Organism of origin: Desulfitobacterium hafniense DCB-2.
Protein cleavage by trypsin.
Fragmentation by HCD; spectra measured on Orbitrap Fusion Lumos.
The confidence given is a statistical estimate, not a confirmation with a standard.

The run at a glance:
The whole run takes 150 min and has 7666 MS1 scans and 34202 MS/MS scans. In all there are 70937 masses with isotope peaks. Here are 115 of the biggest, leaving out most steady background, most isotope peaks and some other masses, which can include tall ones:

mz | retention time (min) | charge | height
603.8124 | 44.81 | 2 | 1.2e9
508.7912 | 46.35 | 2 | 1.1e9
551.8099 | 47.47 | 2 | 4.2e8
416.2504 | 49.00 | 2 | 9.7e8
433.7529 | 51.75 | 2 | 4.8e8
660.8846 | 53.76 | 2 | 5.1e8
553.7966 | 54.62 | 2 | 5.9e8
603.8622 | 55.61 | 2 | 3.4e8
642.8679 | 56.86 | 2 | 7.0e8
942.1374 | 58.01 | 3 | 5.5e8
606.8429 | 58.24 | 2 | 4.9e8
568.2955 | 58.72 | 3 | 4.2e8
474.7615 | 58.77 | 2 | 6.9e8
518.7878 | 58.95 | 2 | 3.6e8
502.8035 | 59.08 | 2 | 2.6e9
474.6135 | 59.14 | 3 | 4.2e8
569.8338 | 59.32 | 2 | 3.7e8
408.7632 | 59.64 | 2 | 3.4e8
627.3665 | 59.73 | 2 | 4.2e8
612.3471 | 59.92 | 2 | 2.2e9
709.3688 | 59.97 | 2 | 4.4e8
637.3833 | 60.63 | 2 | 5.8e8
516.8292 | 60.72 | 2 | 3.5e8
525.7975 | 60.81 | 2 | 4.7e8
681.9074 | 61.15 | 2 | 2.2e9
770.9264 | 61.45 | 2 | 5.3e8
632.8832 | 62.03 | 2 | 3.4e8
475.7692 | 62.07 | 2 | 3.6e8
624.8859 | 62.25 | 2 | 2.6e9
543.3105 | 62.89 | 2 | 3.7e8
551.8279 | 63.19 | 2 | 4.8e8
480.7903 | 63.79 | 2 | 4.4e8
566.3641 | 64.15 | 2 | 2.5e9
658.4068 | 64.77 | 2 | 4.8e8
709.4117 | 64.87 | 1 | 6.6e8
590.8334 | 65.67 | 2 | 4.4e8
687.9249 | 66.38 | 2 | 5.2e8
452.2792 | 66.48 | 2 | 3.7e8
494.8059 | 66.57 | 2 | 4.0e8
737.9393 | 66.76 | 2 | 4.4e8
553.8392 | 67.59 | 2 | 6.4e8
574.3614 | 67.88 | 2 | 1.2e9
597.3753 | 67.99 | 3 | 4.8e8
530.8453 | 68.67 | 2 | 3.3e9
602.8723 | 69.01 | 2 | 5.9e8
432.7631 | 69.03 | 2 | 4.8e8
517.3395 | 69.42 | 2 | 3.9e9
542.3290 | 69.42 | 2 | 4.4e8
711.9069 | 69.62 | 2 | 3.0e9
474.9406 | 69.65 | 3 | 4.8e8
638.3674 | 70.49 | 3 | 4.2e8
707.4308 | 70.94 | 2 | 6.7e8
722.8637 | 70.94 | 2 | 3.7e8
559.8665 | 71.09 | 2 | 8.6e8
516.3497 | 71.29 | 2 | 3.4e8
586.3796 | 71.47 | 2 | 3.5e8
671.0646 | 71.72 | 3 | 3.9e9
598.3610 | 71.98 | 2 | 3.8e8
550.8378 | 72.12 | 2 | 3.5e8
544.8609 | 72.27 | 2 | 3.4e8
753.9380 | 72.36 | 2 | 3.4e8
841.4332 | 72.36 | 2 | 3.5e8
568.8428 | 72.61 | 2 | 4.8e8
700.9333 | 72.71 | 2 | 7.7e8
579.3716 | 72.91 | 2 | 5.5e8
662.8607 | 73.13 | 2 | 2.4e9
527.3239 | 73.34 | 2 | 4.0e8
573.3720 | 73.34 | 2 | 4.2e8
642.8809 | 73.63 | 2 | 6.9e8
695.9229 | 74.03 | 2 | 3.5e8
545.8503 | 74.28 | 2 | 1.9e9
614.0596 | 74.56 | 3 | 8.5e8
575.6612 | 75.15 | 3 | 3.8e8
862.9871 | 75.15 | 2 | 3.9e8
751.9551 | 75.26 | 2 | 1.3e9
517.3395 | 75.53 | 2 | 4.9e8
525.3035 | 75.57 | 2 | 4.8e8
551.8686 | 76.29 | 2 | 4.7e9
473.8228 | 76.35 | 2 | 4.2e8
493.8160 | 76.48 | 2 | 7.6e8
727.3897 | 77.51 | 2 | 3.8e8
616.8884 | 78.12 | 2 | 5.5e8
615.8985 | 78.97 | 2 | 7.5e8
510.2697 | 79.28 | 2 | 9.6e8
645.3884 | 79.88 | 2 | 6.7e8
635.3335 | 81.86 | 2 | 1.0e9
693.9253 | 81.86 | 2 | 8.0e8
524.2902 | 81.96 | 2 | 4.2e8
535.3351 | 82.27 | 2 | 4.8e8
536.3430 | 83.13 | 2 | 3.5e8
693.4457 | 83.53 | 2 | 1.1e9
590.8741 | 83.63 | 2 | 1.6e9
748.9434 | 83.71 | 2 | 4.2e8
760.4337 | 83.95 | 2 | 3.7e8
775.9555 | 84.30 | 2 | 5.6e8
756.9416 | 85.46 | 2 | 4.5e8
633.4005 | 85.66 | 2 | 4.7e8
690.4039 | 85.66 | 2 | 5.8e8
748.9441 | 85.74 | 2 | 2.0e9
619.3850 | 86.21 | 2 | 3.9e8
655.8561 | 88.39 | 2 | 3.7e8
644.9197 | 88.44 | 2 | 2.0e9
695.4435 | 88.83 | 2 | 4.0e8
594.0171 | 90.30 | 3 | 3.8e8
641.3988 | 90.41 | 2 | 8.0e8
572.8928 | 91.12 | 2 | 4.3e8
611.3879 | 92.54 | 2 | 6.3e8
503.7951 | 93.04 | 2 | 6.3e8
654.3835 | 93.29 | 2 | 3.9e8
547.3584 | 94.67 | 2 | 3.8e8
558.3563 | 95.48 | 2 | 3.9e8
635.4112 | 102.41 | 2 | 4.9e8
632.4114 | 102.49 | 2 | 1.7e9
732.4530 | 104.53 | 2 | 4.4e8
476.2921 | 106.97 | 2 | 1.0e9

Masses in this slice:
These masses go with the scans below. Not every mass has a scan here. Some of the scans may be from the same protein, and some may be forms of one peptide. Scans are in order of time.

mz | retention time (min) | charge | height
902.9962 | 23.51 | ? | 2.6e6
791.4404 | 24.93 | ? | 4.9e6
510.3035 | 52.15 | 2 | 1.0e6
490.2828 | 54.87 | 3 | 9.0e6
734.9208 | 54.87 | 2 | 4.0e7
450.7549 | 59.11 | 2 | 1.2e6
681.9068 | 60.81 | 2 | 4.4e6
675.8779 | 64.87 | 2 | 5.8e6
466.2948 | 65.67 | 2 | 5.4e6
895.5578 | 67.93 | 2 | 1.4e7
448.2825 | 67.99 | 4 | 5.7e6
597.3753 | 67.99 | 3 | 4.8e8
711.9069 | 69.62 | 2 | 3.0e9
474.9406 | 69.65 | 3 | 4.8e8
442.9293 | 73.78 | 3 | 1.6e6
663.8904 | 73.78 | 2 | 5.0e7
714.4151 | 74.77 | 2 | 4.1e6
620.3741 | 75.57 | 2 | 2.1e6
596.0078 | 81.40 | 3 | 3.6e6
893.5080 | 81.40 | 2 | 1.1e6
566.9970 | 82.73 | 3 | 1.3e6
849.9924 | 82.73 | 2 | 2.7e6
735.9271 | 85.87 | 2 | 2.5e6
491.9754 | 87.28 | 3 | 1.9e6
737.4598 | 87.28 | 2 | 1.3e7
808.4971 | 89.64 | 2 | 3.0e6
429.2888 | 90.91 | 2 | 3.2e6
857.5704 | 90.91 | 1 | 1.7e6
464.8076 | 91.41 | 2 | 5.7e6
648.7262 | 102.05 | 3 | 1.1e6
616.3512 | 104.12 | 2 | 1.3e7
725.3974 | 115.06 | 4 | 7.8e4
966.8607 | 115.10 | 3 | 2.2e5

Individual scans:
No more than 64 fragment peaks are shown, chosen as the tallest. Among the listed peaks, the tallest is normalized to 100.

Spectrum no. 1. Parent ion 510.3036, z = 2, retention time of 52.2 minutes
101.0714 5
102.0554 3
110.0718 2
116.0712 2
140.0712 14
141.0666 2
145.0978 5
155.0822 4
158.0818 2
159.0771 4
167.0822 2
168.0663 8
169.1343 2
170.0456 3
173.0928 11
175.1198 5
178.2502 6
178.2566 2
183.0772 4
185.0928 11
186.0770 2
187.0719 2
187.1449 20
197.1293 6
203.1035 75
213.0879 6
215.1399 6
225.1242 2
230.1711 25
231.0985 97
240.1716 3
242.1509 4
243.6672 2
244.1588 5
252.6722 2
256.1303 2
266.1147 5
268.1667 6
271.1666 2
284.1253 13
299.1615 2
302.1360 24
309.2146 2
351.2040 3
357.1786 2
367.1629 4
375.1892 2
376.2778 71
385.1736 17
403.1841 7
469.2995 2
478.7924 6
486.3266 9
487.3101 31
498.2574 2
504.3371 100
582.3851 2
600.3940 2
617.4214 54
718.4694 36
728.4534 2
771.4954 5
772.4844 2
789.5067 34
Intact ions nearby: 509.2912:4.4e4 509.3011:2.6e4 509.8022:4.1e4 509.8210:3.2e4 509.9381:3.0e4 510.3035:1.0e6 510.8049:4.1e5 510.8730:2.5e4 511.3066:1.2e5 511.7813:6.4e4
Assigned peaks: y1 = 376.28, y2 = 504.34, y3 = 617.42, y4 = 718.47, y5 = 789.51, b2 = 231.10, b3 = 302.14, b4 = 403.18, y2-H2O = 486.33, y2-NH3 = 487.31, y3-NH3 = 600.39, y5-H2O = 771.50, y5-NH3 = 772.48, b2-H2O = 213.09, b3-H2O = 284.13, b4-H2O = 385.17, b5-H2O = 498.26, a2 = 203.10, a4 = 375.19, internal AT-CO = 145.10, internal AT-H2O = 155.08, internal AT = 173.09, internal TL-CO = 187.14, internal TL-H2O = 197.13, internal TL = 215.14, internal LQ = 242.15, Q immonium = 101.07, E immonium = 102.06, cleaved tag = 230.17
Assignment: TEATLQK[+229.1629]
Confidence: confident, 99%
From: Putative cell wall binding repeat 2-containing protein (Dhaf_4483, B8FWI6)

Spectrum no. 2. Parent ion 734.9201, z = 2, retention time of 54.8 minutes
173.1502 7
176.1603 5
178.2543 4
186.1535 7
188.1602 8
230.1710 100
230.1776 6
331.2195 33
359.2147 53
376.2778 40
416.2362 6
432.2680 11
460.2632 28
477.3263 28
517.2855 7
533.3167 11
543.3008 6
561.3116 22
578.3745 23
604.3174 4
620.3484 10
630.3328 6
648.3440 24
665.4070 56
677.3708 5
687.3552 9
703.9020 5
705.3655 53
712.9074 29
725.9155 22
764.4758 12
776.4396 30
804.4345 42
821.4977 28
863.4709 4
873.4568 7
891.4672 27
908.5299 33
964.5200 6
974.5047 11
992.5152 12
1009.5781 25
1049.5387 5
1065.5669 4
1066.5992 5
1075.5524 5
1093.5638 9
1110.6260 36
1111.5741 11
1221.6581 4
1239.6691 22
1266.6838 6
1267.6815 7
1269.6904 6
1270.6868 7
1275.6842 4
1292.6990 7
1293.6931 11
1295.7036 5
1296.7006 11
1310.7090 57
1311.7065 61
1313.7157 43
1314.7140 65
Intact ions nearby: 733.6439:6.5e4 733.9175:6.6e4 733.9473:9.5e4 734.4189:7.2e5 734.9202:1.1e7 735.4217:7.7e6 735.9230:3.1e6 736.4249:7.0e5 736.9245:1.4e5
Assigned peaks: y1 = 376.28, y2 = 477.33, y3 = 578.37, y4 = 665.41, y5 = 764.48, y6 = 821.50, y7 = 908.53, y8 = 1009.58, y9 = 1110.63, b1 = 359.21, b2 = 460.26, b3 = 561.31, b4 = 648.34, b5 = 705.37, b6 = 804.43, b7 = 891.47, b8 = 992.52, b9 = 1093.56, b3-H2O = 543.30, b4-H2O = 630.33, b5-H2O = 687.36, b7-H2O = 873.46, b8-H2O = 974.50, b9-H2O = 1075.55, a1 = 331.22, a2 = 432.27, a3 = 533.32, a4 = 620.35, a5 = 677.37, a6 = 776.44, a7 = 863.47, a8 = 964.52, a9 = 1065.57, prec-H2O^2 = 725.92, cleaved tag = 230.17
Assignment: [+229.1629]-ETTSGVSTTK[+229.1629]
Confidence: confident, 99%
From: Putative cell wall binding repeat 2-containing protein (Dhaf_4483, B8FWI6)

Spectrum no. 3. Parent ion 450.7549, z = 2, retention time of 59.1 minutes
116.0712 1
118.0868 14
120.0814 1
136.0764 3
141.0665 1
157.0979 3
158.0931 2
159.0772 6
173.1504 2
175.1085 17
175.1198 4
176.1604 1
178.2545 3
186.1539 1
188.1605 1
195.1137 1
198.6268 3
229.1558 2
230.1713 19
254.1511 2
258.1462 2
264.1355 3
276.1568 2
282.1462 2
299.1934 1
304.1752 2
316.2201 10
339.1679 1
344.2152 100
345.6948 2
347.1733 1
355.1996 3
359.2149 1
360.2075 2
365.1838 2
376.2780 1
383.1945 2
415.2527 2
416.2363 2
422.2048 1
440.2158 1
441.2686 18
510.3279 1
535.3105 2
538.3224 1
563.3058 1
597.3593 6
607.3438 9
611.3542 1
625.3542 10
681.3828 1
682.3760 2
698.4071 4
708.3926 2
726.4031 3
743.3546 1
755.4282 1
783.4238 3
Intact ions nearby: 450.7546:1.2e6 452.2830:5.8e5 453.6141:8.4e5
Assigned peaks: y1 = 118.09, y2 = 175.11, y3 = 276.16, b1 = 344.22, b2 = 441.27, b3 = 538.32, b4 = 625.35, b5 = 726.40, b6 = 783.42, y2-H2O = 157.10, y3-H2O = 258.15, b4-H2O = 607.34, b5-H2O = 708.39, a1 = 316.22, a3 = 510.33, a4 = 597.36, a5 = 698.41, a6 = 755.43, internal TG-H2O = 141.07, internal TG = 159.08, internal PP = 195.11, internal PPS-H2O = 264.14, internal PPS = 282.15, internal PPST = 383.19, internal PPSTG = 440.22, cleaved tag = 230.17
Assignment: [+229.1629]-NPPSTGV
Confidence: confident, 99%
From: Putative cell wall binding repeat 2-containing protein (Dhaf_4483, B8FWI6)

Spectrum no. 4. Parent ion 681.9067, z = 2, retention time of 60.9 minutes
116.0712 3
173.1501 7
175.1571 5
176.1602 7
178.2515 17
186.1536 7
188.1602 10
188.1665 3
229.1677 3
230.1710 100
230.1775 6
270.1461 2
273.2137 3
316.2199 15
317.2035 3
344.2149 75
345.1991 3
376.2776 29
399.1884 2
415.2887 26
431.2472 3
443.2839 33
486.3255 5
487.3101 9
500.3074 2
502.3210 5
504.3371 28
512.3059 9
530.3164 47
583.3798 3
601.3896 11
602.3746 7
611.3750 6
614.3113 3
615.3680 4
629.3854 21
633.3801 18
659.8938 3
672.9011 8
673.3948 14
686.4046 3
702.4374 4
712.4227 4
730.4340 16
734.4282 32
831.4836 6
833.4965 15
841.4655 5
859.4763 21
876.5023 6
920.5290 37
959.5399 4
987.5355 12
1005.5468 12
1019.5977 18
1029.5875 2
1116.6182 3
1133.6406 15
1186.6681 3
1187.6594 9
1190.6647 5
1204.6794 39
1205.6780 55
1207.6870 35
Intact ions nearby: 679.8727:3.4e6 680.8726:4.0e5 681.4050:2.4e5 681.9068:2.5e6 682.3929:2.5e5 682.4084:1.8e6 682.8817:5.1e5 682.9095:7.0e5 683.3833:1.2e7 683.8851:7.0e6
Assigned peaks: y1 = 376.28, y2 = 504.34, y3 = 633.38, y4 = 734.43, y5 = 833.50, y6 = 920.53, y7 = 1019.60, b1 = 344.21, b2 = 443.28, b3 = 530.32, b4 = 629.39, b5 = 730.43, b6 = 859.48, b7 = 987.54, y2-H2O = 486.33, y2-NH3 = 487.31, y3-H2O = 615.37, b3-H2O = 512.31, b4-H2O = 611.38, b5-H2O = 712.42, b6-H2O = 841.47, a1 = 316.22, a2 = 415.29, a3 = 502.32, a4 = 601.39, a5 = 702.44, a6 = 831.48, a7 = 959.54, prec-H2O^2 = 672.90, prec-NH3^2 = 673.39, cleaved tag = 230.17
Assignment: [+229.1629]-NVSVTEQK[+229.1629]
Confidence: confident, 99%
From: Putative cell wall binding repeat 2-containing protein (Dhaf_4483, B8FWI6)

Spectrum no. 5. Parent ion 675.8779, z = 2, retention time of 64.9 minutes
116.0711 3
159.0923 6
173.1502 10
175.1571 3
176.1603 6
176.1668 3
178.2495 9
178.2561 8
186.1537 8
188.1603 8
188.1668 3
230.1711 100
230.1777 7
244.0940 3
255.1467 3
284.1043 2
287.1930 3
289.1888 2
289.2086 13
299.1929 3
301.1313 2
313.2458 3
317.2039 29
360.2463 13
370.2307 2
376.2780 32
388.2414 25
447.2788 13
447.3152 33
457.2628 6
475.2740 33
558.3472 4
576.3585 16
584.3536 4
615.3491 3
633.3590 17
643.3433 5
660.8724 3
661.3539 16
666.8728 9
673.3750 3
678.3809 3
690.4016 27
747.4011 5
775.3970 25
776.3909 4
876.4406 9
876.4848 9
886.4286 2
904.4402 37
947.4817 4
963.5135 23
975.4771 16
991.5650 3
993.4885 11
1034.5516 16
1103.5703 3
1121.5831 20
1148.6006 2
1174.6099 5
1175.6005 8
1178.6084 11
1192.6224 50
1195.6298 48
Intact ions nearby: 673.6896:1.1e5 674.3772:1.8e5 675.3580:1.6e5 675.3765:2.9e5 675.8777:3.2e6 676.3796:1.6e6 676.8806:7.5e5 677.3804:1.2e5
Assigned peaks: y1 = 376.28, y2 = 447.32, y3 = 576.36, y4 = 690.40, y5 = 876.48, y6 = 963.51, y7 = 1034.55, b1 = 317.20, b2 = 388.24, b3 = 475.27, b4 = 661.35, b5 = 775.40, b6 = 904.44, b7 = 975.48, y3-H2O = 558.35, y4-NH3 = 673.38, b2-H2O = 370.23, b3-H2O = 457.26, b4-H2O = 643.34, b6-H2O = 886.43, a1 = 289.21, a2 = 360.25, a3 = 447.28, a4 = 633.36, a5 = 747.40, a6 = 876.44, a7 = 947.48, prec-H2O^2 = 666.87, internal NE = 244.09, internal WN = 301.13, W immonium = 159.09, cleaved tag = 230.17
Assignment: [+229.1629]-SASWNEAK[+229.1629]
Confidence: confident, 99%
From: Putative cell wall binding repeat 2-containing protein (Dhaf_4483, B8FWI6)

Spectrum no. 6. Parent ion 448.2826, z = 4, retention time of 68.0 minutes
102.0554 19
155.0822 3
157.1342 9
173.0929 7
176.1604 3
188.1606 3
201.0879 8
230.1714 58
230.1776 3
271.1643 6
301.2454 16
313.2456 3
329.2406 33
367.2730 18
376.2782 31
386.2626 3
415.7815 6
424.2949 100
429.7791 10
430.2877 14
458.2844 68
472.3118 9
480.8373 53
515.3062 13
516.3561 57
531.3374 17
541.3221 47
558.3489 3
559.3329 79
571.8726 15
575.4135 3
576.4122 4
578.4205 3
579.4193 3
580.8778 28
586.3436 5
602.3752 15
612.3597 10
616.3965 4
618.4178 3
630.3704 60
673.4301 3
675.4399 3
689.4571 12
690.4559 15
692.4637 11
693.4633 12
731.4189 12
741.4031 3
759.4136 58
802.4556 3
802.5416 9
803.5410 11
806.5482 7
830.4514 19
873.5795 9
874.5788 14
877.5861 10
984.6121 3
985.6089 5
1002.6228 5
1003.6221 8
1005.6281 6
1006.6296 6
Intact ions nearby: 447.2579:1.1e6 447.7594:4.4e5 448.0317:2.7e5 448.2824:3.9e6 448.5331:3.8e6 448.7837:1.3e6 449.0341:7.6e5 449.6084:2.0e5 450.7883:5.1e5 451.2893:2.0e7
Assigned peaks: y1 = 376.28, y2^2 = 367.27, y3^2 = 424.29, y4^2 = 480.84, y5^2 = 516.36, y6^2 = 580.88, y7^2 = 616.40, b1 = 329.24, b2 = 458.28, b3 = 559.33, b4 = 630.37, b5 = 759.41, b6 = 830.45, y3-NH3^2 = 415.78, y6-H2O^2 = 571.87, b3-H2O = 541.32, b4-H2O = 612.36, b5-H2O = 741.40, a1 = 301.25, a2 = 430.29, a3 = 531.34, a4 = 602.38, a5 = 731.42, a6 = 802.46, internal TA-H2O = 155.08, internal TA = 173.09, internal AE = 201.09, internal NK[+229.1629] = 472.31, E immonium = 102.06, cleaved tag = 230.17
Assignment: [+229.1629]-VETAEAINK[+229.1629]K[+229.1629]
Confidence: confident, 99%
From: Putative cell wall binding repeat 2-containing protein (Dhaf_4483, B8FWI6)

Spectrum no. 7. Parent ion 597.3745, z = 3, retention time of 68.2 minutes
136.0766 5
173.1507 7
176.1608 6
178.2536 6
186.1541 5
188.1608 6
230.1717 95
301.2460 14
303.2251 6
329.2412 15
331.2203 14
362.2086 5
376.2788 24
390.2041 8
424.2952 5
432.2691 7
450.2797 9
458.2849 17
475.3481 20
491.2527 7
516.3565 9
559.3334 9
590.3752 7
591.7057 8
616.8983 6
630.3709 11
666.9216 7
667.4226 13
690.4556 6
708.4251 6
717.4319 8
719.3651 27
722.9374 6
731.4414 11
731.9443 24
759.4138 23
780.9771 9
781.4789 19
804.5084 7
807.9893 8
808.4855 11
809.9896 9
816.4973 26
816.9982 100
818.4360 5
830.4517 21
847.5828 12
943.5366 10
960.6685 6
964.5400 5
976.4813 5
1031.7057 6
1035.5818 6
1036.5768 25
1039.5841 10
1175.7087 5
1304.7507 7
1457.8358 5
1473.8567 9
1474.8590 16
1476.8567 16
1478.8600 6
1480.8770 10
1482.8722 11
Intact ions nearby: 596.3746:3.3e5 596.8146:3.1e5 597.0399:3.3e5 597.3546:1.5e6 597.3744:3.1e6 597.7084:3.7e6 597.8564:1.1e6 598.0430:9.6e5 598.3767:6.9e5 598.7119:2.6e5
The same neutral mass as scan 6, at another charge and at about the same time. The peaks in common include that scan's b2, b3, b4, b5, b6, y1, y3^2 and y5^2.
Assigned peaks: y1 = 376.28, y3 = 847.58, y3^2 = 424.30, y4 = 960.67, y5 = 1031.71, y5^2 = 516.36, y8^2 = 666.92, y9^2 = 731.44, b1 = 329.24, b2 = 458.28, b3 = 559.33, b4 = 630.37, b5 = 759.41, b6 = 830.45, b7 = 943.54, a1 = 301.25, prec-NH3^3 = 591.71, cleaved tag = 230.17
Assignment: [+229.1629]-VETAEAINK[+229.1629]K[+229.1629]
Confidence: confident, 99%
From: Putative cell wall binding repeat 2-containing protein (Dhaf_4483, B8FWI6)

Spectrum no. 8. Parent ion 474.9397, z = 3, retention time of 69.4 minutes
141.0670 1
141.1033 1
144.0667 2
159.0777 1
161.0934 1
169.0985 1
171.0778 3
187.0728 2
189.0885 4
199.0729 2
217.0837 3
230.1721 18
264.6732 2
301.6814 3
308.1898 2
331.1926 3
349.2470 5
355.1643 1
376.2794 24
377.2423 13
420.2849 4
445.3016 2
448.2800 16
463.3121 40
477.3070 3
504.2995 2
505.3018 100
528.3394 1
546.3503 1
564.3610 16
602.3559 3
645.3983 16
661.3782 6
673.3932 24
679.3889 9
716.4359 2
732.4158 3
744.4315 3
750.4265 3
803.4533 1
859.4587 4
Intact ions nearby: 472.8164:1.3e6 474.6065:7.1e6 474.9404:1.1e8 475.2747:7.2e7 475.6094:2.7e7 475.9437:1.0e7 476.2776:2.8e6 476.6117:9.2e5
Assigned peaks: y1 = 376.28, y2 = 463.31, y3 = 564.36, y4 = 679.39, y5 = 750.43, b1 = 377.24, b2 = 448.28, b3 = 505.30, b4 = 602.36, b5 = 673.39, b6 = 744.43, b7 = 859.46, y2-H2O = 445.30, y3-H2O = 546.35, y4-H2O = 661.38, y4-H2O^2 = 331.19, y5-H2O = 732.42, y6-H2O = 803.45, a1 = 349.25, a2 = 420.28, a3 = 477.31, a5 = 645.40, a6 = 716.44, internal PA-CO = 141.10, internal AD-CO = 159.08, internal TS-CO = 161.09, internal PA = 169.10, internal TS-H2O = 171.08, internal AD = 187.07, internal TS = 189.09, internal DT-H2O = 199.07, internal DT = 217.08, internal PAAD = 355.16, cleaved tag = 230.17
Assignment: [+229.1629]-FAGPAADTSK[+229.1629]
Confidence: confident, 99%
From: Putative cell wall binding repeat 2-containing protein (Dhaf_4483, B8FWI6)

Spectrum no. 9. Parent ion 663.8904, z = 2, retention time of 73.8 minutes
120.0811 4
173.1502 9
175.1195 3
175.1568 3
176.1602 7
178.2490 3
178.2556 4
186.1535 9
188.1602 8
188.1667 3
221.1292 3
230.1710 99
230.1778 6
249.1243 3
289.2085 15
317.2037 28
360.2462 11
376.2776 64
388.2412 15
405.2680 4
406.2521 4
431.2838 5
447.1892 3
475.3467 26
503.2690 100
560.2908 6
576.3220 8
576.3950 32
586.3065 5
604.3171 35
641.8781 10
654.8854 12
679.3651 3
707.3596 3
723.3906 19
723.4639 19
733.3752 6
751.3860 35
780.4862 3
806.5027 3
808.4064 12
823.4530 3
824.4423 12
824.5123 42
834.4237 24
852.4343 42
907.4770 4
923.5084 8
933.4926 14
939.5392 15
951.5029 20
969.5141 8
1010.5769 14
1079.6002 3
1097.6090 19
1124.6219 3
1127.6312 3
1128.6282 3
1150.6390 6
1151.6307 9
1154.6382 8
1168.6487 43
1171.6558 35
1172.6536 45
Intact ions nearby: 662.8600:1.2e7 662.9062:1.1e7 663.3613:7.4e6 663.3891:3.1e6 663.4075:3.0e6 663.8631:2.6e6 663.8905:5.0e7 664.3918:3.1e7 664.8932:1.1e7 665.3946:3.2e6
Assigned peaks: y1 = 376.28, y2 = 475.35, y3 = 576.40, y4 = 723.46, y5 = 824.51, y6 = 939.54, y7 = 1010.58, b1 = 317.20, b2 = 388.24, b3 = 503.27, b4 = 604.32, b5 = 751.39, b6 = 852.43, b7 = 951.50, y5-H2O = 806.50, b4-H2O = 586.31, b5-H2O = 733.38, b6-H2O = 834.42, b7-H2O = 933.49, a1 = 289.21, a2 = 360.25, a4 = 576.32, a5 = 723.39, a6 = 824.44, a7 = 923.51, prec-H2O^2 = 654.89, internal TF-CO = 221.13, internal TF = 249.12, F immonium = 120.08, cleaved tag = 230.17
Assignment: [+229.1629]-SADTFTVK[+229.1629]
Confidence: confident, 99%
From: Putative cell wall binding repeat 2-containing protein (Dhaf_4483, B8FWI6)

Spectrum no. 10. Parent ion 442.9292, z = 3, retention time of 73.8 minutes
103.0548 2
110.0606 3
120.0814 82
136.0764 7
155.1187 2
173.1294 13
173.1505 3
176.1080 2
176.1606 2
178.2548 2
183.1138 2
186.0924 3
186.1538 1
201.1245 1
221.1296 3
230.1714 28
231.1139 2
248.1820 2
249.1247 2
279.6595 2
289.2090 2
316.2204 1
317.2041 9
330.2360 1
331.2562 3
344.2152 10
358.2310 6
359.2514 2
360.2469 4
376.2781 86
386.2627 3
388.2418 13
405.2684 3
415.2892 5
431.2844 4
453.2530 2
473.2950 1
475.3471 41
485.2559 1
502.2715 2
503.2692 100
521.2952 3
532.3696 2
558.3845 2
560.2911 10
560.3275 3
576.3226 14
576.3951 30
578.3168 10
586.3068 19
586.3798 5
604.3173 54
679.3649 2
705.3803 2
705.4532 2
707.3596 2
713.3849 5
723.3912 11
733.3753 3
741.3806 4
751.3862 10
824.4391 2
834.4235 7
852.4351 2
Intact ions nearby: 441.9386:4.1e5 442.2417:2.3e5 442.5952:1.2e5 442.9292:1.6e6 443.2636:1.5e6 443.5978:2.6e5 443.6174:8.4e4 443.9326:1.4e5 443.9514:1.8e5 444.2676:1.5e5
Same neutral mass as scan 9, in a different charge state and at about the same time. Recurring here: scan 9's b2, b3, b4, b5, b6, y1, y2 and y3.
Assigned peaks: y1 = 376.28, y2 = 475.35, y3 = 576.40, b1 = 317.20, b2 = 388.24, b3 = 503.27, b4 = 604.32, b5 = 751.39, b6 = 852.44, y1-NH3 = 359.25, y3-H2O = 558.38, y4-H2O = 705.45, b3-H2O = 485.26, b4-H2O = 586.31, b5-H2O = 733.38, b6-H2O = 834.42, a1 = 289.21, a2 = 360.25, a4 = 576.32, a5 = 723.39, a6 = 824.44, internal TV-CO = 173.13, internal TV-H2O = 183.11, internal TV = 201.12, internal TF-CO = 221.13, internal TF-H2O = 231.11, internal TF = 249.12, F immonium = 120.08, cleaved tag = 230.17
Assignment: [+229.1629]-SADTFTVK[+229.1629]
Confidence: confident, 99%
From: Putative cell wall binding repeat 2-containing protein (Dhaf_4483, B8FWI6)

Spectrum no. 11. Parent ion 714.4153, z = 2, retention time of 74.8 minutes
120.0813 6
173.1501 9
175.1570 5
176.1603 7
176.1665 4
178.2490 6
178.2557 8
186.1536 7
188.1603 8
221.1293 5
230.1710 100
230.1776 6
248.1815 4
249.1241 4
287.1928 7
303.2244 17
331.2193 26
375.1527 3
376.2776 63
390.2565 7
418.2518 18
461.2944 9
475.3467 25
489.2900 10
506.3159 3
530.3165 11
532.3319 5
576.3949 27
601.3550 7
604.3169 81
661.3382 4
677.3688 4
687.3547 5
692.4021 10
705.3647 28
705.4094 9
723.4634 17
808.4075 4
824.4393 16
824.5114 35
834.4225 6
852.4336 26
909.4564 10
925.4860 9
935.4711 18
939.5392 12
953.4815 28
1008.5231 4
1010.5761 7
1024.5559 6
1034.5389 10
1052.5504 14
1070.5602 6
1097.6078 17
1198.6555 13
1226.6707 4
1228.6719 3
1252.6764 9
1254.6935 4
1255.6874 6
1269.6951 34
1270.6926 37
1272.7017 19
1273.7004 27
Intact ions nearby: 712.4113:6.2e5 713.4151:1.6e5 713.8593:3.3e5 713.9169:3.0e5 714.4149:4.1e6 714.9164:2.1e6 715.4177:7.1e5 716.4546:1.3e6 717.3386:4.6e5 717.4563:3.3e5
Against scan 9, this peptide measures about 101.05 Da heavier. The peaks in common include scan 9's y1, y2, y3, y4, y5, y6 and y7. Moved by the same mass: scan 9's b1 to 418.25 (b2 here), b2 to 489.29 (b3 here), b3 to 604.32 (b4 here), b4 to 705.36 (b5 here), b5 to 852.43 (b6 here).
Assigned peaks: y1 = 376.28, y2 = 475.35, y3 = 576.39, y4 = 723.46, y5 = 824.51, y6 = 939.54, y7 = 1010.58, y8 = 1097.61, b1 = 331.22, b2 = 418.25, b3 = 489.29, b4 = 604.32, b5 = 705.36, b6 = 852.43, b7 = 953.48, b8 = 1052.55, b5-H2O = 687.35, b6-H2O = 834.42, b7-H2O = 935.47, b8-H2O = 1034.54, a1 = 303.22, a2 = 390.26, a3 = 461.29, a5 = 677.37, a6 = 824.44, a7 = 925.49, a8 = 1024.56, prec-H2O^2 = 705.41, internal TF-CO = 221.13, internal TF = 249.12, internal SADT = 375.15, F immonium = 120.08, cleaved tag = 230.17
Assignment: [+229.1629]-TSADTFTVK[+229.1629]
Confidence: confident, 99%
From: Putative cell wall binding repeat 2-containing protein (Dhaf_4483, B8FWI6)

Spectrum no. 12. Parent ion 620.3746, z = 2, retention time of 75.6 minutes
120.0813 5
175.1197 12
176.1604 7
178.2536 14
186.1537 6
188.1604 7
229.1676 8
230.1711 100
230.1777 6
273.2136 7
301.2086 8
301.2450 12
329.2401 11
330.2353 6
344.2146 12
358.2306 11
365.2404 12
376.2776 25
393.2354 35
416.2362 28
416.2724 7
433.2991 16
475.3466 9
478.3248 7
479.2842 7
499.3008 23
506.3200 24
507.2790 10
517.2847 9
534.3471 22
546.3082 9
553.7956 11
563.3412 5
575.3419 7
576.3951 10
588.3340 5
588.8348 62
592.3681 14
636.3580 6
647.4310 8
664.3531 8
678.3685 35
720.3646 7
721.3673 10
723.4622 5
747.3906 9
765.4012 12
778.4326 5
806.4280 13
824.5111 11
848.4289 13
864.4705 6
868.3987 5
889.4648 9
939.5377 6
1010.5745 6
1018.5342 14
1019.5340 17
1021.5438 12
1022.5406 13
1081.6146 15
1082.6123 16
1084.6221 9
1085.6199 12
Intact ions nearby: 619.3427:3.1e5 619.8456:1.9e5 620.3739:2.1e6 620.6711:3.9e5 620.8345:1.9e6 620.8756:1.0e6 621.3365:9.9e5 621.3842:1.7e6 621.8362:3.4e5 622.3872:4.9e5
Relative to scan 10, this peptide measures about 87.03 Da lighter. Recurring here: that scan's y1, y2 and y3. Moved by the same mass: scan 10's b2 to 301.21 (b1 here), b3 to 416.24 (b2 here), b4 to 517.28 (b3 here), b5 to 664.35 (b4 here), b6 to 765.40 (b5 here).
Assigned peaks: y1 = 376.28, y2 = 475.35, y3 = 576.40, y4 = 723.46, y5 = 824.51, y6 = 939.54, b1 = 301.21, b2 = 416.24, b3 = 517.28, b4 = 664.35, b5 = 765.40, b6 = 864.47, b5-H2O = 747.39, a1 = 273.21, a4 = 636.36, F immonium = 120.08, cleaved tag = 230.17
Assignment: [+229.1629]-ADTFTVK[+229.1629]
Confidence: confident, 99%
From: Putative cell wall binding repeat 2-containing protein (Dhaf_4483, B8FWI6)

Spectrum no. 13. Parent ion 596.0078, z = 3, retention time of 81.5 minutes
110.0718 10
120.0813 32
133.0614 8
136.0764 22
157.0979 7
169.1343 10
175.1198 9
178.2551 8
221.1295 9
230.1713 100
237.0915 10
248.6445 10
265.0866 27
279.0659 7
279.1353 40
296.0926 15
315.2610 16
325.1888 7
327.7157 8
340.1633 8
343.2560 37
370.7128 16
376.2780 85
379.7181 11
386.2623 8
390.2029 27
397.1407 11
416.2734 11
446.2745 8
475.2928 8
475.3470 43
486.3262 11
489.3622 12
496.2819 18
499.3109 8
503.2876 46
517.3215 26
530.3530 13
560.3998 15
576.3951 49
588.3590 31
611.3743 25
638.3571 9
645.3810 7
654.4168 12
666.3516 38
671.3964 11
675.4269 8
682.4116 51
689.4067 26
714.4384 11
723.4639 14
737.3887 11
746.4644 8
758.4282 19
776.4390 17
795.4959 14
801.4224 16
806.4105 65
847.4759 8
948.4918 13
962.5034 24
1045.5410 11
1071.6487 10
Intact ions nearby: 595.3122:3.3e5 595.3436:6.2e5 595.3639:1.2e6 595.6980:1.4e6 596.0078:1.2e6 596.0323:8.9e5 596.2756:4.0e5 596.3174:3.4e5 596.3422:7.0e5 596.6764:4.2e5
Relative to scan 11, this peptide measures about 358.19 Da heavier. The peaks in common include scan 11's y1, y2, y3 and y4. Moved by the same mass: scan 11's b1 to 689.41 (b5 here), b2 to 776.44 (b6 here), b3 to 847.48 (b7 here), b4 to 962.50 (b8 here).
Assigned peaks: y1 = 376.28, y2 = 475.35, y3 = 576.40, y4 = 723.46, b2 = 416.27, b3 = 517.32, b4 = 588.36, b5 = 689.41, b6 = 776.44, b7 = 847.48, b8 = 962.50, b3-H2O = 499.31, b5-H2O = 671.40, b6-H2O = 758.43, b9-H2O = 1045.54, F immonium = 120.08, cleaved tag = 230.17
Assignment: [+229.1629]-SVTATSADTFTVK[+229.1629]
Confidence: confident, 99%
From: Putative cell wall binding repeat 2-containing protein (Dhaf_4483, B8FWI6)

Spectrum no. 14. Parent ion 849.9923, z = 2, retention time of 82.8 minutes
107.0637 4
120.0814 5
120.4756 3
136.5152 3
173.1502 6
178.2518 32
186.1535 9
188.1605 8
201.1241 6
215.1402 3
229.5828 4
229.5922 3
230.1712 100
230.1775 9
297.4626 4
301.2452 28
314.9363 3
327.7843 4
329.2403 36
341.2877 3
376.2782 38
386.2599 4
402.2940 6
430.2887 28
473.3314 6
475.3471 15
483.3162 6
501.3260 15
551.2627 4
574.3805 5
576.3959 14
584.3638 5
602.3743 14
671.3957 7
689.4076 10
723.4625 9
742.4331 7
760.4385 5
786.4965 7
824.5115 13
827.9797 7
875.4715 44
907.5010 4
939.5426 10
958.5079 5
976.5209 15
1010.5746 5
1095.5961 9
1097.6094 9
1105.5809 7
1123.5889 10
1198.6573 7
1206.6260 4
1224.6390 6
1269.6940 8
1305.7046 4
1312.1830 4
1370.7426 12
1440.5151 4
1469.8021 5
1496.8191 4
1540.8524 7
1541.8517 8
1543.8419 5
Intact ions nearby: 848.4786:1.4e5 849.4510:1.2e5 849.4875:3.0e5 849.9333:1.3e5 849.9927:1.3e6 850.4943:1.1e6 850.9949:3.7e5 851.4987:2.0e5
Relative to scan 13, the neutral mass is about 87.03 Da lighter. Shared peaks include scan 13's y1, y2, y3 and y4. Moved by the same mass: scan 13's b2 to 329.24 (b1 here), b3 to 430.29 (b2 here), b4 to 501.33 (b3 here), b5 to 602.37 (b4 here), b6 to 689.41 (b5 here).
Assigned peaks: y1 = 376.28, y2 = 475.35, y3 = 576.40, y4 = 723.46, y5 = 824.51, y6 = 939.54, y7 = 1010.57, y8 = 1097.61, y9 = 1198.66, y10 = 1269.69, y11 = 1370.74, b1 = 329.24, b2 = 430.29, b3 = 501.33, b4 = 602.37, b5 = 689.41, b6 = 760.44, b7 = 875.47, b8 = 976.52, b9 = 1123.59, b10 = 1224.64, b3-H2O = 483.32, b4-H2O = 584.36, b5-H2O = 671.40, b6-H2O = 742.43, b8-H2O = 958.51, b9-H2O = 1105.58, b10-H2O = 1206.63, b11-H2O = 1305.70, a1 = 301.25, a2 = 402.29, a3 = 473.33, a4 = 574.38, a9 = 1095.60, internal TV = 201.12, F immonium = 120.08, cleaved tag = 230.17
Assignment: [+229.1629]-VTATSADTFTVK[+229.1629]
Confidence: confident, 99%
From: Putative cell wall binding repeat 2-containing protein (Dhaf_4483, B8FWI6)

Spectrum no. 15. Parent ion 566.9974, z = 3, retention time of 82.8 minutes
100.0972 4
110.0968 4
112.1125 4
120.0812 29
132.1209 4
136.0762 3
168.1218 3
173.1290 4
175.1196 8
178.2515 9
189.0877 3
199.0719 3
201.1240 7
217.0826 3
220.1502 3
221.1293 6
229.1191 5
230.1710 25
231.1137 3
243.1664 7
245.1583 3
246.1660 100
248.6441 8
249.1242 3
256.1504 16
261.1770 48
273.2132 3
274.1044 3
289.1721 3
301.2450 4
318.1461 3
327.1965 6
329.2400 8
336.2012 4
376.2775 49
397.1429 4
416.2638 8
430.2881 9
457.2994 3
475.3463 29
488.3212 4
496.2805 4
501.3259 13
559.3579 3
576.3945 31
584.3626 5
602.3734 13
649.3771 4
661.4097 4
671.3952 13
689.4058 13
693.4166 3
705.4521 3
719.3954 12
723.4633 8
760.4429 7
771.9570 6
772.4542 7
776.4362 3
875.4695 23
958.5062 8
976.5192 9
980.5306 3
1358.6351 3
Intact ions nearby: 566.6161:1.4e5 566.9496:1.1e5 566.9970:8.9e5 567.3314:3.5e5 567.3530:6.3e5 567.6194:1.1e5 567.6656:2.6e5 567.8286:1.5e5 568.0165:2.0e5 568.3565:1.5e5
Same neutral mass as scan 14, in a different charge state and at about the same time. Recurring here: scan 14's b5, b6, b7, b8, y1, y2, y3 and y4.
Assigned peaks: y1 = 376.28, y2 = 475.35, y3 = 576.39, y4 = 723.46, b1 = 329.24, b2 = 430.29, b3 = 501.33, b4 = 602.37, b5 = 689.41, b6 = 760.44, b7 = 875.47, b8 = 976.52, y4-H2O = 705.45, b4-H2O = 584.36, b5-H2O = 671.40, b8-H2O = 958.51, a1 = 301.25, a5 = 661.41, internal TV-CO = 173.13, internal TS = 189.09, internal DT-H2O = 199.07, internal TV = 201.12, internal DT = 217.08, internal TF-CO = 221.13, internal TF-H2O = 231.11, internal TF = 249.12, internal SAD = 274.10, F immonium = 120.08, cleaved tag = 230.17
Assignment: [+229.1629]-VTATSADTFTVK[+229.1629]
Confidence: confident, 99%
From: Putative cell wall binding repeat 2-containing protein (Dhaf_4483, B8FWI6)

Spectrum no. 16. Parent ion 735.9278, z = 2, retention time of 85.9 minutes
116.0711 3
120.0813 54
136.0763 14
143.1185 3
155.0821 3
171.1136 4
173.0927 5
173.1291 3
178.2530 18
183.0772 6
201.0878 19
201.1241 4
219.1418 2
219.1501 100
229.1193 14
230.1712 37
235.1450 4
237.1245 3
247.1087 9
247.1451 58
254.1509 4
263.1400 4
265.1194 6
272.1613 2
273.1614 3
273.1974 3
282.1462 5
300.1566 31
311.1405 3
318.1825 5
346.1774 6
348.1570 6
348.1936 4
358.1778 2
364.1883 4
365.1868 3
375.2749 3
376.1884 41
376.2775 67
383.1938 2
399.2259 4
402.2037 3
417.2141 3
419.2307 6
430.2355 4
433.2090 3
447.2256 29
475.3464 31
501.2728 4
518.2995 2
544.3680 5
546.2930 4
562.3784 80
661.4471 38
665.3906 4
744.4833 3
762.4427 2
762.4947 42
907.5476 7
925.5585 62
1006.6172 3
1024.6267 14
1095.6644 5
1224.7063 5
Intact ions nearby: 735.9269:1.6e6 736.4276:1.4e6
Assigned peaks: y1 = 376.28, y2 = 475.35, y3 = 562.38, y4 = 661.45, y5 = 762.49, y6 = 925.56, y7 = 1024.63, y8 = 1095.66, y9 = 1224.71, b2 = 247.15, b3 = 376.19, b4 = 447.23, b5 = 546.29, y3-H2O = 544.37, y5-H2O = 744.48, y6-H2O = 907.55, y7-H2O = 1006.62, b3-H2O = 358.18, a2 = 219.15, a3 = 348.19, a4 = 419.23, a5 = 518.30, internal AV-CO = 143.12, internal AV = 171.11, internal EA-CO = 173.09, internal TV-CO = 173.13, internal EA-H2O = 183.08, internal EA = 201.09, internal TV = 201.12, internal VE = 229.12, internal VY-CO = 235.15, internal YT-CO = 237.12, internal YT-H2O = 247.11, internal VY = 263.14, internal YT = 265.12, internal VEA-H2O = 282.15, internal VEA = 300.16, internal VYT-H2O = 346.18, internal VYT = 364.19, internal VEAV = 399.23, F immonium = 120.08, Y immonium = 136.08, cleaved tag = 230.17
Assignment: FVEAVYTVSVK[+229.1629]
Confidence: confident, 99%
From: Putative cell wall binding repeat 2-containing protein (Dhaf_4483, B8FWI6)

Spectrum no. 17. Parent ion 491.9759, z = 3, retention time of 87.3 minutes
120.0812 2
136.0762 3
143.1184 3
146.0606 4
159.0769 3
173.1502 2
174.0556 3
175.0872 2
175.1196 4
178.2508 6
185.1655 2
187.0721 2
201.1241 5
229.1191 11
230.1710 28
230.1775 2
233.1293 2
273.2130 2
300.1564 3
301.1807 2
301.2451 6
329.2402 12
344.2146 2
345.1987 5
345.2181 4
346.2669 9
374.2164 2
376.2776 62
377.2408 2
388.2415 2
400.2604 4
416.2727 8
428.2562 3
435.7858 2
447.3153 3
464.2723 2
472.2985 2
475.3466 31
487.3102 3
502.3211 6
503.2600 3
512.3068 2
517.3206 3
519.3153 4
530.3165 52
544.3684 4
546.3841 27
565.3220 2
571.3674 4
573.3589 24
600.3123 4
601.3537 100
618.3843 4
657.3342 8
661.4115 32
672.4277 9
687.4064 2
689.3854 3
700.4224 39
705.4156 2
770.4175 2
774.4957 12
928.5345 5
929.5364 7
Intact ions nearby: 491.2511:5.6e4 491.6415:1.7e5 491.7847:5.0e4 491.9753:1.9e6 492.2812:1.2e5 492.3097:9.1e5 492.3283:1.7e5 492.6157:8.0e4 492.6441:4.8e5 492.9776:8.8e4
Assigned peaks: y1 = 376.28, y2 = 475.35, y3 = 546.38, y4 = 661.41, y5 = 774.50, b1 = 329.24, b2 = 416.27, b3 = 530.32, b4 = 601.35, b5 = 700.42, b7 = 928.53, b3-H2O = 512.31, a1 = 301.25, a3 = 502.32, a4 = 573.36, a5 = 672.43, internal DA-CO = 159.08, internal DA = 187.07, internal ID-CO = 201.12, internal ID = 229.12, internal IDA = 300.16, cleaved tag = 230.17
Assignment: [+229.1629]-VSNAVIDAVK[+229.1629]
Confidence: confident, 99%
From: Putative cell wall binding repeat 2-containing protein (Dhaf_4483, B8FWI6)

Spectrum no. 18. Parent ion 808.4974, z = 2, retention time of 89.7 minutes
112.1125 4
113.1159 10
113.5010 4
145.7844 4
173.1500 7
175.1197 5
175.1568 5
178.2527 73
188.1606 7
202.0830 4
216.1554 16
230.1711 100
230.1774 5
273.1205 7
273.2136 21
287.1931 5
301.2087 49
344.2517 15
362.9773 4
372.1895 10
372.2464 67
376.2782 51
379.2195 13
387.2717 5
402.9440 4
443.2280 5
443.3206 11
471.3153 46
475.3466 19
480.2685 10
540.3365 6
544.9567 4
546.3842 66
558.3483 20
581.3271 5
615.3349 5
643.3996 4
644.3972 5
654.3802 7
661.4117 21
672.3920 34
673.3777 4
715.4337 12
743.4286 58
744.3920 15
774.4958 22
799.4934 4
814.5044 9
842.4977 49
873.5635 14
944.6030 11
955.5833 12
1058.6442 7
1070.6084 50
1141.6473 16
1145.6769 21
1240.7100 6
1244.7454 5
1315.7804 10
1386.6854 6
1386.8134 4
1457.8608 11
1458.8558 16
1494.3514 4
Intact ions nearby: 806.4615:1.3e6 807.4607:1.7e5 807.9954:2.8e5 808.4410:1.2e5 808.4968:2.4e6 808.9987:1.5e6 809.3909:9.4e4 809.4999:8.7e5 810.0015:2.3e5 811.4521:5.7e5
Compared with scan 17, this peptide measures about 142.07 Da heavier. The peaks in common include that scan's y1, y2, y3, y4 and y5. Moved by the same mass: scan 17's b1 to 471.32 (b3 here), b2 to 558.35 (b4 here), b3 to 672.39 (b5 here), b4 to 743.43 (b6 here), b5 to 842.50 (b7 here).
Assigned peaks: y1 = 376.28, y2 = 475.35, y3 = 546.38, y4 = 661.41, y5 = 774.50, y6 = 873.56, y7 = 944.60, y8 = 1058.64, y9 = 1145.68, y10 = 1244.75, y11 = 1315.78, b1 = 301.21, b2 = 372.25, b3 = 471.32, b4 = 558.35, b5 = 672.39, b6 = 743.43, b7 = 842.50, b8 = 955.58, b9 = 1070.61, b10 = 1141.65, b11 = 1240.71, y4-H2O = 643.40, b4-H2O = 540.34, b5-H2O = 654.38, a1 = 273.21, a2 = 344.25, a3 = 443.32, a5 = 644.40, a6 = 715.43, a7 = 814.50, prec-H2O^2 = 799.49, internal SN = 202.08, internal SNA = 273.12, internal AVSN = 372.19, cleaved tag = 230.17
Assignment: [+229.1629]-AAVSNAVIDAVK[+229.1629]
Confidence: confident, 99%
From: Putative cell wall binding repeat 2-containing protein (Dhaf_4483, B8FWI6)

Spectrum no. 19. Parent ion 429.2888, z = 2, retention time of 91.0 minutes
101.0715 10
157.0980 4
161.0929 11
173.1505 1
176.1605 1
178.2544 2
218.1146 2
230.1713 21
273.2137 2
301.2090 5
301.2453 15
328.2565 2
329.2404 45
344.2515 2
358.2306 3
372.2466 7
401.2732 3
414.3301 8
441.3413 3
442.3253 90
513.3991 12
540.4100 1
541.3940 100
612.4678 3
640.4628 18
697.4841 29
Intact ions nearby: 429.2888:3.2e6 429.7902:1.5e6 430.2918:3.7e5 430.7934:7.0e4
Assigned peaks: y2 = 161.09, y3 = 218.11, b1 = 329.24, b2 = 442.33, b3 = 541.39, b4 = 640.46, b5 = 697.48, a1 = 301.25, a2 = 414.33, a3 = 513.40, a4 = 612.47, internal VG = 157.10, cleaved tag = 230.17
Assignment: [+229.1629]-VIVVGAA
Confidence: probable, 95%
From: Putative cell wall binding repeat 2-containing protein (Dhaf_4483, B8FWI6)

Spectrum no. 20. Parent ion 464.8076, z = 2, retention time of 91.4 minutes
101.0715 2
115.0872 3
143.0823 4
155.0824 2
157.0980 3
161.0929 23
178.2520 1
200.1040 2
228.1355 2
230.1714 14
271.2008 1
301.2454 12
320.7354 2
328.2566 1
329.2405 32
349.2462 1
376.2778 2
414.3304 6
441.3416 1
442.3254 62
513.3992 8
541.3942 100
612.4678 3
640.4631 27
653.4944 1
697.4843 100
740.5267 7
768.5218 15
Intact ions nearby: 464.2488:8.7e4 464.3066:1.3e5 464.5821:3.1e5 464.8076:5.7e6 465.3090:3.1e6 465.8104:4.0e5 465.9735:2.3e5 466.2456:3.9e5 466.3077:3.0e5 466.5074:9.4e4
Relative to scan 19, the neutral mass is about 71.04 Da heavier. The peaks in common include that scan's b1, b2, b3, b4, b5 and y2.
Assigned peaks: y2 = 161.09, b1 = 329.24, b2 = 442.33, b3 = 541.39, b4 = 640.46, b5 = 697.48, b6 = 768.52, y2-H2O = 143.08, a1 = 301.25, a2 = 414.33, a3 = 513.40, a4 = 612.47, a6 = 740.53, internal VG = 157.10, internal GAA = 200.10, internal VGA = 228.14, cleaved tag = 230.17
Assignment: [+229.1629]-VIVVGAAA
Confidence: confident, 99%
From: Putative cell wall binding repeat 2-containing protein (Dhaf_4483, B8FWI6)

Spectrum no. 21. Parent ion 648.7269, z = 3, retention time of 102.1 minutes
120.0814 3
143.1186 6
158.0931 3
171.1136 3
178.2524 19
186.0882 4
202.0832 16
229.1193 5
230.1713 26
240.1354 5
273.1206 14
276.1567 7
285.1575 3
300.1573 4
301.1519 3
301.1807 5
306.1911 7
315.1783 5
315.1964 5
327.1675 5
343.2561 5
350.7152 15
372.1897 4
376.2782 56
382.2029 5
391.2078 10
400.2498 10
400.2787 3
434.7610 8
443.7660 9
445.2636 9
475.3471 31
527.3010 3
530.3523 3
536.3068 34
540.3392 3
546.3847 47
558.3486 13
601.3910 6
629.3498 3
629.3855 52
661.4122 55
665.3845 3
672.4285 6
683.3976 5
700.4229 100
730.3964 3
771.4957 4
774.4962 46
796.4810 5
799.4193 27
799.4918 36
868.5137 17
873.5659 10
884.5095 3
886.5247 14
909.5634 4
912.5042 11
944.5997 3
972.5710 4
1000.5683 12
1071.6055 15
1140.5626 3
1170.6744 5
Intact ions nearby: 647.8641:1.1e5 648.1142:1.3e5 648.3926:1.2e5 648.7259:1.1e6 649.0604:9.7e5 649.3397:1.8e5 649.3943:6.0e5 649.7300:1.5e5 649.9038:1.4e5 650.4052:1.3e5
Relative to scan 18, the neutral mass is about 328.18 Da heavier. The peaks in common include scan 18's y1, y2, y3, y4, y5, y6 and y7. Shifted by that mass: that scan's b1 to 629.39 (b5 here), b2 to 700.42 (b6 here), b3 to 799.49 (b7 here), b4 to 886.52 (b8 here), b5 to 1000.57 (b9 here).
Assigned peaks: y1 = 376.28, y2 = 475.35, y3 = 546.38, y4 = 661.41, y5 = 774.50, y6 = 873.57, y7 = 944.60, b1 = 343.26, b2 = 400.28, b4 = 558.35, b5 = 629.39, b6 = 700.42, b7 = 799.49, b8 = 886.52, b9 = 1000.57, b10 = 1071.61, b11 = 1170.67, b4-H2O = 540.34, b8-H2O = 868.51, a4 = 530.35, a5 = 601.39, a6 = 672.43, a7 = 771.50, a9 = 972.57, internal AV-CO = 143.12, internal NA-CO = 158.09, internal AV = 171.11, internal NA = 186.09, internal SN = 202.08, internal ID = 229.12, internal SNA = 273.12, internal NAV = 285.16, internal IDA = 300.16, internal VSN = 301.15, internal AVSN = 372.19, cleaved tag = 230.17
Assignment: [+229.1629]-LGGTAAVSNAVIDAVK[+229.1629]
Confidence: confident, 99%
From: Putative cell wall binding repeat 2-containing protein (Dhaf_4483, B8FWI6)

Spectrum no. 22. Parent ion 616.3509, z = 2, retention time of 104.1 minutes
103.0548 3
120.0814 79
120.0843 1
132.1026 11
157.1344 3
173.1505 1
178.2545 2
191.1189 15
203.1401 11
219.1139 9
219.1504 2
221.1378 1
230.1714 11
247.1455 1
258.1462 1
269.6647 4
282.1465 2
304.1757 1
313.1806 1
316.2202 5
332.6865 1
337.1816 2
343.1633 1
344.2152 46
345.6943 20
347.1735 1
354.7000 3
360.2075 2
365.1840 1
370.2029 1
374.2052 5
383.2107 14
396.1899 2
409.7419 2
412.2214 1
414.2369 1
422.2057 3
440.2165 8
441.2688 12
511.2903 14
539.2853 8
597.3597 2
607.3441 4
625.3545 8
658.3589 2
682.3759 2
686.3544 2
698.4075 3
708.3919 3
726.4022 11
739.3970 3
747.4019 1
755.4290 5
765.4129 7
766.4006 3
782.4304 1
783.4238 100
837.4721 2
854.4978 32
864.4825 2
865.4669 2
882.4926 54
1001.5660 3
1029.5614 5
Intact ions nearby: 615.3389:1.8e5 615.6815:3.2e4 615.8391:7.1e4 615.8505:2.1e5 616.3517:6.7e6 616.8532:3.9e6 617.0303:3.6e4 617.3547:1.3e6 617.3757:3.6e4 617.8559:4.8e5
Against scan 3, this peptide measures about 331.19 Da heavier. Recurring here: scan 3's b1, b2, b4, b5 and b6. Shifted by that mass: that scan's y3 to 607.34 (y6 here).
Assigned peaks: y1 = 132.10, y2 = 203.14, y6 = 607.34, b1 = 344.22, b2 = 441.27, b4 = 625.35, b5 = 726.40, b6 = 783.42, b7 = 882.49, b8 = 1029.56, b5-H2O = 708.39, b6-H2O = 765.41, b6-NH3 = 766.40, b7-H2O = 864.48, b7-NH3 = 865.47, a1 = 316.22, a4 = 597.36, a5 = 698.41, a6 = 755.43, a7 = 854.50, a8 = 1001.57, internal FA-CO = 191.12, internal FA = 219.11, internal VF-CO = 219.15, internal VF = 247.15, internal TGV = 258.15, internal PPS = 282.15, internal PSTG = 343.16, internal PPSTG = 440.22, internal PPSTGV = 539.29, F immonium = 120.08, cleaved tag = 230.17
Assignment: [+229.1629]-NPPSTGVFAL
Confidence: confident, 99%
From: Putative cell wall binding repeat 2-containing protein (Dhaf_4483, B8FWI6)

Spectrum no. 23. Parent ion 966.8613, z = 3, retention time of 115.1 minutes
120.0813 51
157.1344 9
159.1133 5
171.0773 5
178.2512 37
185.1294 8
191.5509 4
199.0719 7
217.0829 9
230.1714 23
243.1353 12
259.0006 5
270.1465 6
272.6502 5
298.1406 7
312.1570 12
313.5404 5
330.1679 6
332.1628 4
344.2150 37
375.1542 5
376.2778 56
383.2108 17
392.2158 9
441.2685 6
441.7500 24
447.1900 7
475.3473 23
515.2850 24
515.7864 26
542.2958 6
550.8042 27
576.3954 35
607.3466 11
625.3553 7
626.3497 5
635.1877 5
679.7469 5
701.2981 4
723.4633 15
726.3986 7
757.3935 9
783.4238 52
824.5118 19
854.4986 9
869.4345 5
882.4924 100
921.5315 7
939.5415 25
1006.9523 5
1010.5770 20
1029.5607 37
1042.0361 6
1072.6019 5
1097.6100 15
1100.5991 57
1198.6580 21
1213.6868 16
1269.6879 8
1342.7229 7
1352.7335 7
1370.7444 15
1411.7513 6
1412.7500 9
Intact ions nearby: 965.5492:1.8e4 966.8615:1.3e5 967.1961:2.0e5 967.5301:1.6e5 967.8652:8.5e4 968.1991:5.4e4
Relative to scan 13, this peptide measures about 1112.56 Da heavier. Recurring here: scan 13's y1, y2, y3 and y4.
Assigned peaks: y1 = 376.28, y2 = 475.35, y3 = 576.40, y4 = 723.46, y5 = 824.51, y6 = 939.54, y7 = 1010.58, y8 = 1097.61, y9 = 1198.66, y10 = 1269.69, y11 = 1370.74, b1 = 344.22, b2 = 441.27, b4 = 625.36, b5 = 726.40, b6 = 783.42, b7 = 882.49, b8 = 1029.56, b9 = 1100.60, b10 = 1213.69, b11 = 1342.72, y6-H2O = 921.53, y10-H2O^2 = 626.35, y11-H2O = 1352.73, b4-H2O = 607.35, b12-H2O = 1411.75, a7 = 854.50, a9 = 1072.60, internal AL-CO = 157.13, internal AL = 185.13, internal ES-H2O = 199.07, internal ES = 217.08, internal LE = 243.14, internal LES-H2O = 312.16, internal LES = 330.17, internal TSAD = 375.15, F immonium = 120.08, cleaved tag = 230.17, b12-H2O+i = 1412.75
Assignment: [+229.1629]-NPPSTGVFALESVTATSADTFTVK[+229.1629]
Confidence: confident, 99%
From: Putative cell wall binding repeat 2-containing protein (Dhaf_4483, B8FWI6)

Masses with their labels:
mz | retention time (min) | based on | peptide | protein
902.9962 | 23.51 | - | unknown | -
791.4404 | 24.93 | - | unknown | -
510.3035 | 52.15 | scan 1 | TEATLQK[+229.1629] | Putative cell wall binding repeat 2-containing protein (B8FWI6)
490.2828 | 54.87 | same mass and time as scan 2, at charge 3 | [+229.1629]-ETTSGVSTTK[+229.1629] | Putative cell wall binding repeat 2-containing protein (B8FWI6)
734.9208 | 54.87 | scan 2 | [+229.1629]-ETTSGVSTTK[+229.1629] | Putative cell wall binding repeat 2-containing protein (B8FWI6)
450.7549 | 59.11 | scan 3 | [+229.1629]-NPPSTGV | Putative cell wall binding repeat 2-containing protein (B8FWI6)
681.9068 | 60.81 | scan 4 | [+229.1629]-NVSVTEQK[+229.1629] | Putative cell wall binding repeat 2-containing protein (B8FWI6)
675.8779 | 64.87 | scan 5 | [+229.1629]-SASWNEAK[+229.1629] | Putative cell wall binding repeat 2-containing protein (B8FWI6)
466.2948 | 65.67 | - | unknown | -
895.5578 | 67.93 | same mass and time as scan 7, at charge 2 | [+229.1629]-VETAEAINK[+229.1629]K[+229.1629] | Putative cell wall binding repeat 2-containing protein (B8FWI6)
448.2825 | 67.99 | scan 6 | [+229.1629]-VETAEAINK[+229.1629]K[+229.1629] | Putative cell wall binding repeat 2-containing protein (B8FWI6)
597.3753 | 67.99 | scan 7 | [+229.1629]-VETAEAINK[+229.1629]K[+229.1629] | Putative cell wall binding repeat 2-containing protein (B8FWI6)
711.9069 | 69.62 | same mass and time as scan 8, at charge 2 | [+229.1629]-FAGPAADTSK[+229.1629] | Putative cell wall binding repeat 2-containing protein (B8FWI6)
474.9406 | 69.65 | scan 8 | [+229.1629]-FAGPAADTSK[+229.1629] | Putative cell wall binding repeat 2-containing protein (B8FWI6)
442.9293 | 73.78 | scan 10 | [+229.1629]-SADTFTVK[+229.1629] | Putative cell wall binding repeat 2-containing protein (B8FWI6)
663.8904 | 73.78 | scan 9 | [+229.1629]-SADTFTVK[+229.1629] | Putative cell wall binding repeat 2-containing protein (B8FWI6)
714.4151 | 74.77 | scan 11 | [+229.1629]-TSADTFTVK[+229.1629] | Putative cell wall binding repeat 2-containing protein (B8FWI6)
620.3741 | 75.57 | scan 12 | [+229.1629]-ADTFTVK[+229.1629] | Putative cell wall binding repeat 2-containing protein (B8FWI6)
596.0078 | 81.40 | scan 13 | [+229.1629]-SVTATSADTFTVK[+229.1629] | Putative cell wall binding repeat 2-containing protein (B8FWI6)
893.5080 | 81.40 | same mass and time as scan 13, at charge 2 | [+229.1629]-SVTATSADTFTVK[+229.1629] | Putative cell wall binding repeat 2-containing protein (B8FWI6)
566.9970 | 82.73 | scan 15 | [+229.1629]-VTATSADTFTVK[+229.1629] | Putative cell wall binding repeat 2-containing protein (B8FWI6)
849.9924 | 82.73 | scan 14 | [+229.1629]-VTATSADTFTVK[+229.1629] | Putative cell wall binding repeat 2-containing protein (B8FWI6)
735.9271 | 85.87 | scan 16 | FVEAVYTVSVK[+229.1629] | Putative cell wall binding repeat 2-containing protein (B8FWI6)
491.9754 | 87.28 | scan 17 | [+229.1629]-VSNAVIDAVK[+229.1629] | Putative cell wall binding repeat 2-containing protein (B8FWI6)
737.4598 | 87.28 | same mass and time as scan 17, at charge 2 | [+229.1629]-VSNAVIDAVK[+229.1629] | Putative cell wall binding repeat 2-containing protein (B8FWI6)
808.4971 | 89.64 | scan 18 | [+229.1629]-AAVSNAVIDAVK[+229.1629] | Putative cell wall binding repeat 2-containing protein (B8FWI6)
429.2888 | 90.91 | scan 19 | [+229.1629]-VIVVGAA | Putative cell wall binding repeat 2-containing protein (B8FWI6)
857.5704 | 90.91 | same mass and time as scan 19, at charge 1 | [+229.1629]-VIVVGAA | Putative cell wall binding repeat 2-containing protein (B8FWI6)
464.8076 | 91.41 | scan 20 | [+229.1629]-VIVVGAAA | Putative cell wall binding repeat 2-containing protein (B8FWI6)
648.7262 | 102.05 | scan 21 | [+229.1629]-LGGTAAVSNAVIDAVK[+229.1629] | Putative cell wall binding repeat 2-containing protein (B8FWI6)
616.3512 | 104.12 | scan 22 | [+229.1629]-NPPSTGVFAL | Putative cell wall binding repeat 2-containing protein (B8FWI6)
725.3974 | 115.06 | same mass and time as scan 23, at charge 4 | [+229.1629]-NPPSTGVFALESVTATSADTFTVK[+229.1629] | Putative cell wall binding repeat 2-containing protein (B8FWI6)
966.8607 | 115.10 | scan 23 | [+229.1629]-NPPSTGVFALESVTATSADTFTVK[+229.1629] | Putative cell wall binding repeat 2-containing protein (B8FWI6)

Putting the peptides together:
- Scans 1, 2, 3, 4, 5, 6, 7, 8, 9, 10, 11, 12, 13, 14, 15, 16, 17, 18, 19, 20, 21, 22 and 23: 20 peptides of Putative cell wall binding repeat 2-containing protein (Dhaf_4483, B8FWI6). These scans cover residues 108-115, 139-148, 287-336, 351-365, 369-379, 389-396 and 484-493 of its 1135 residues.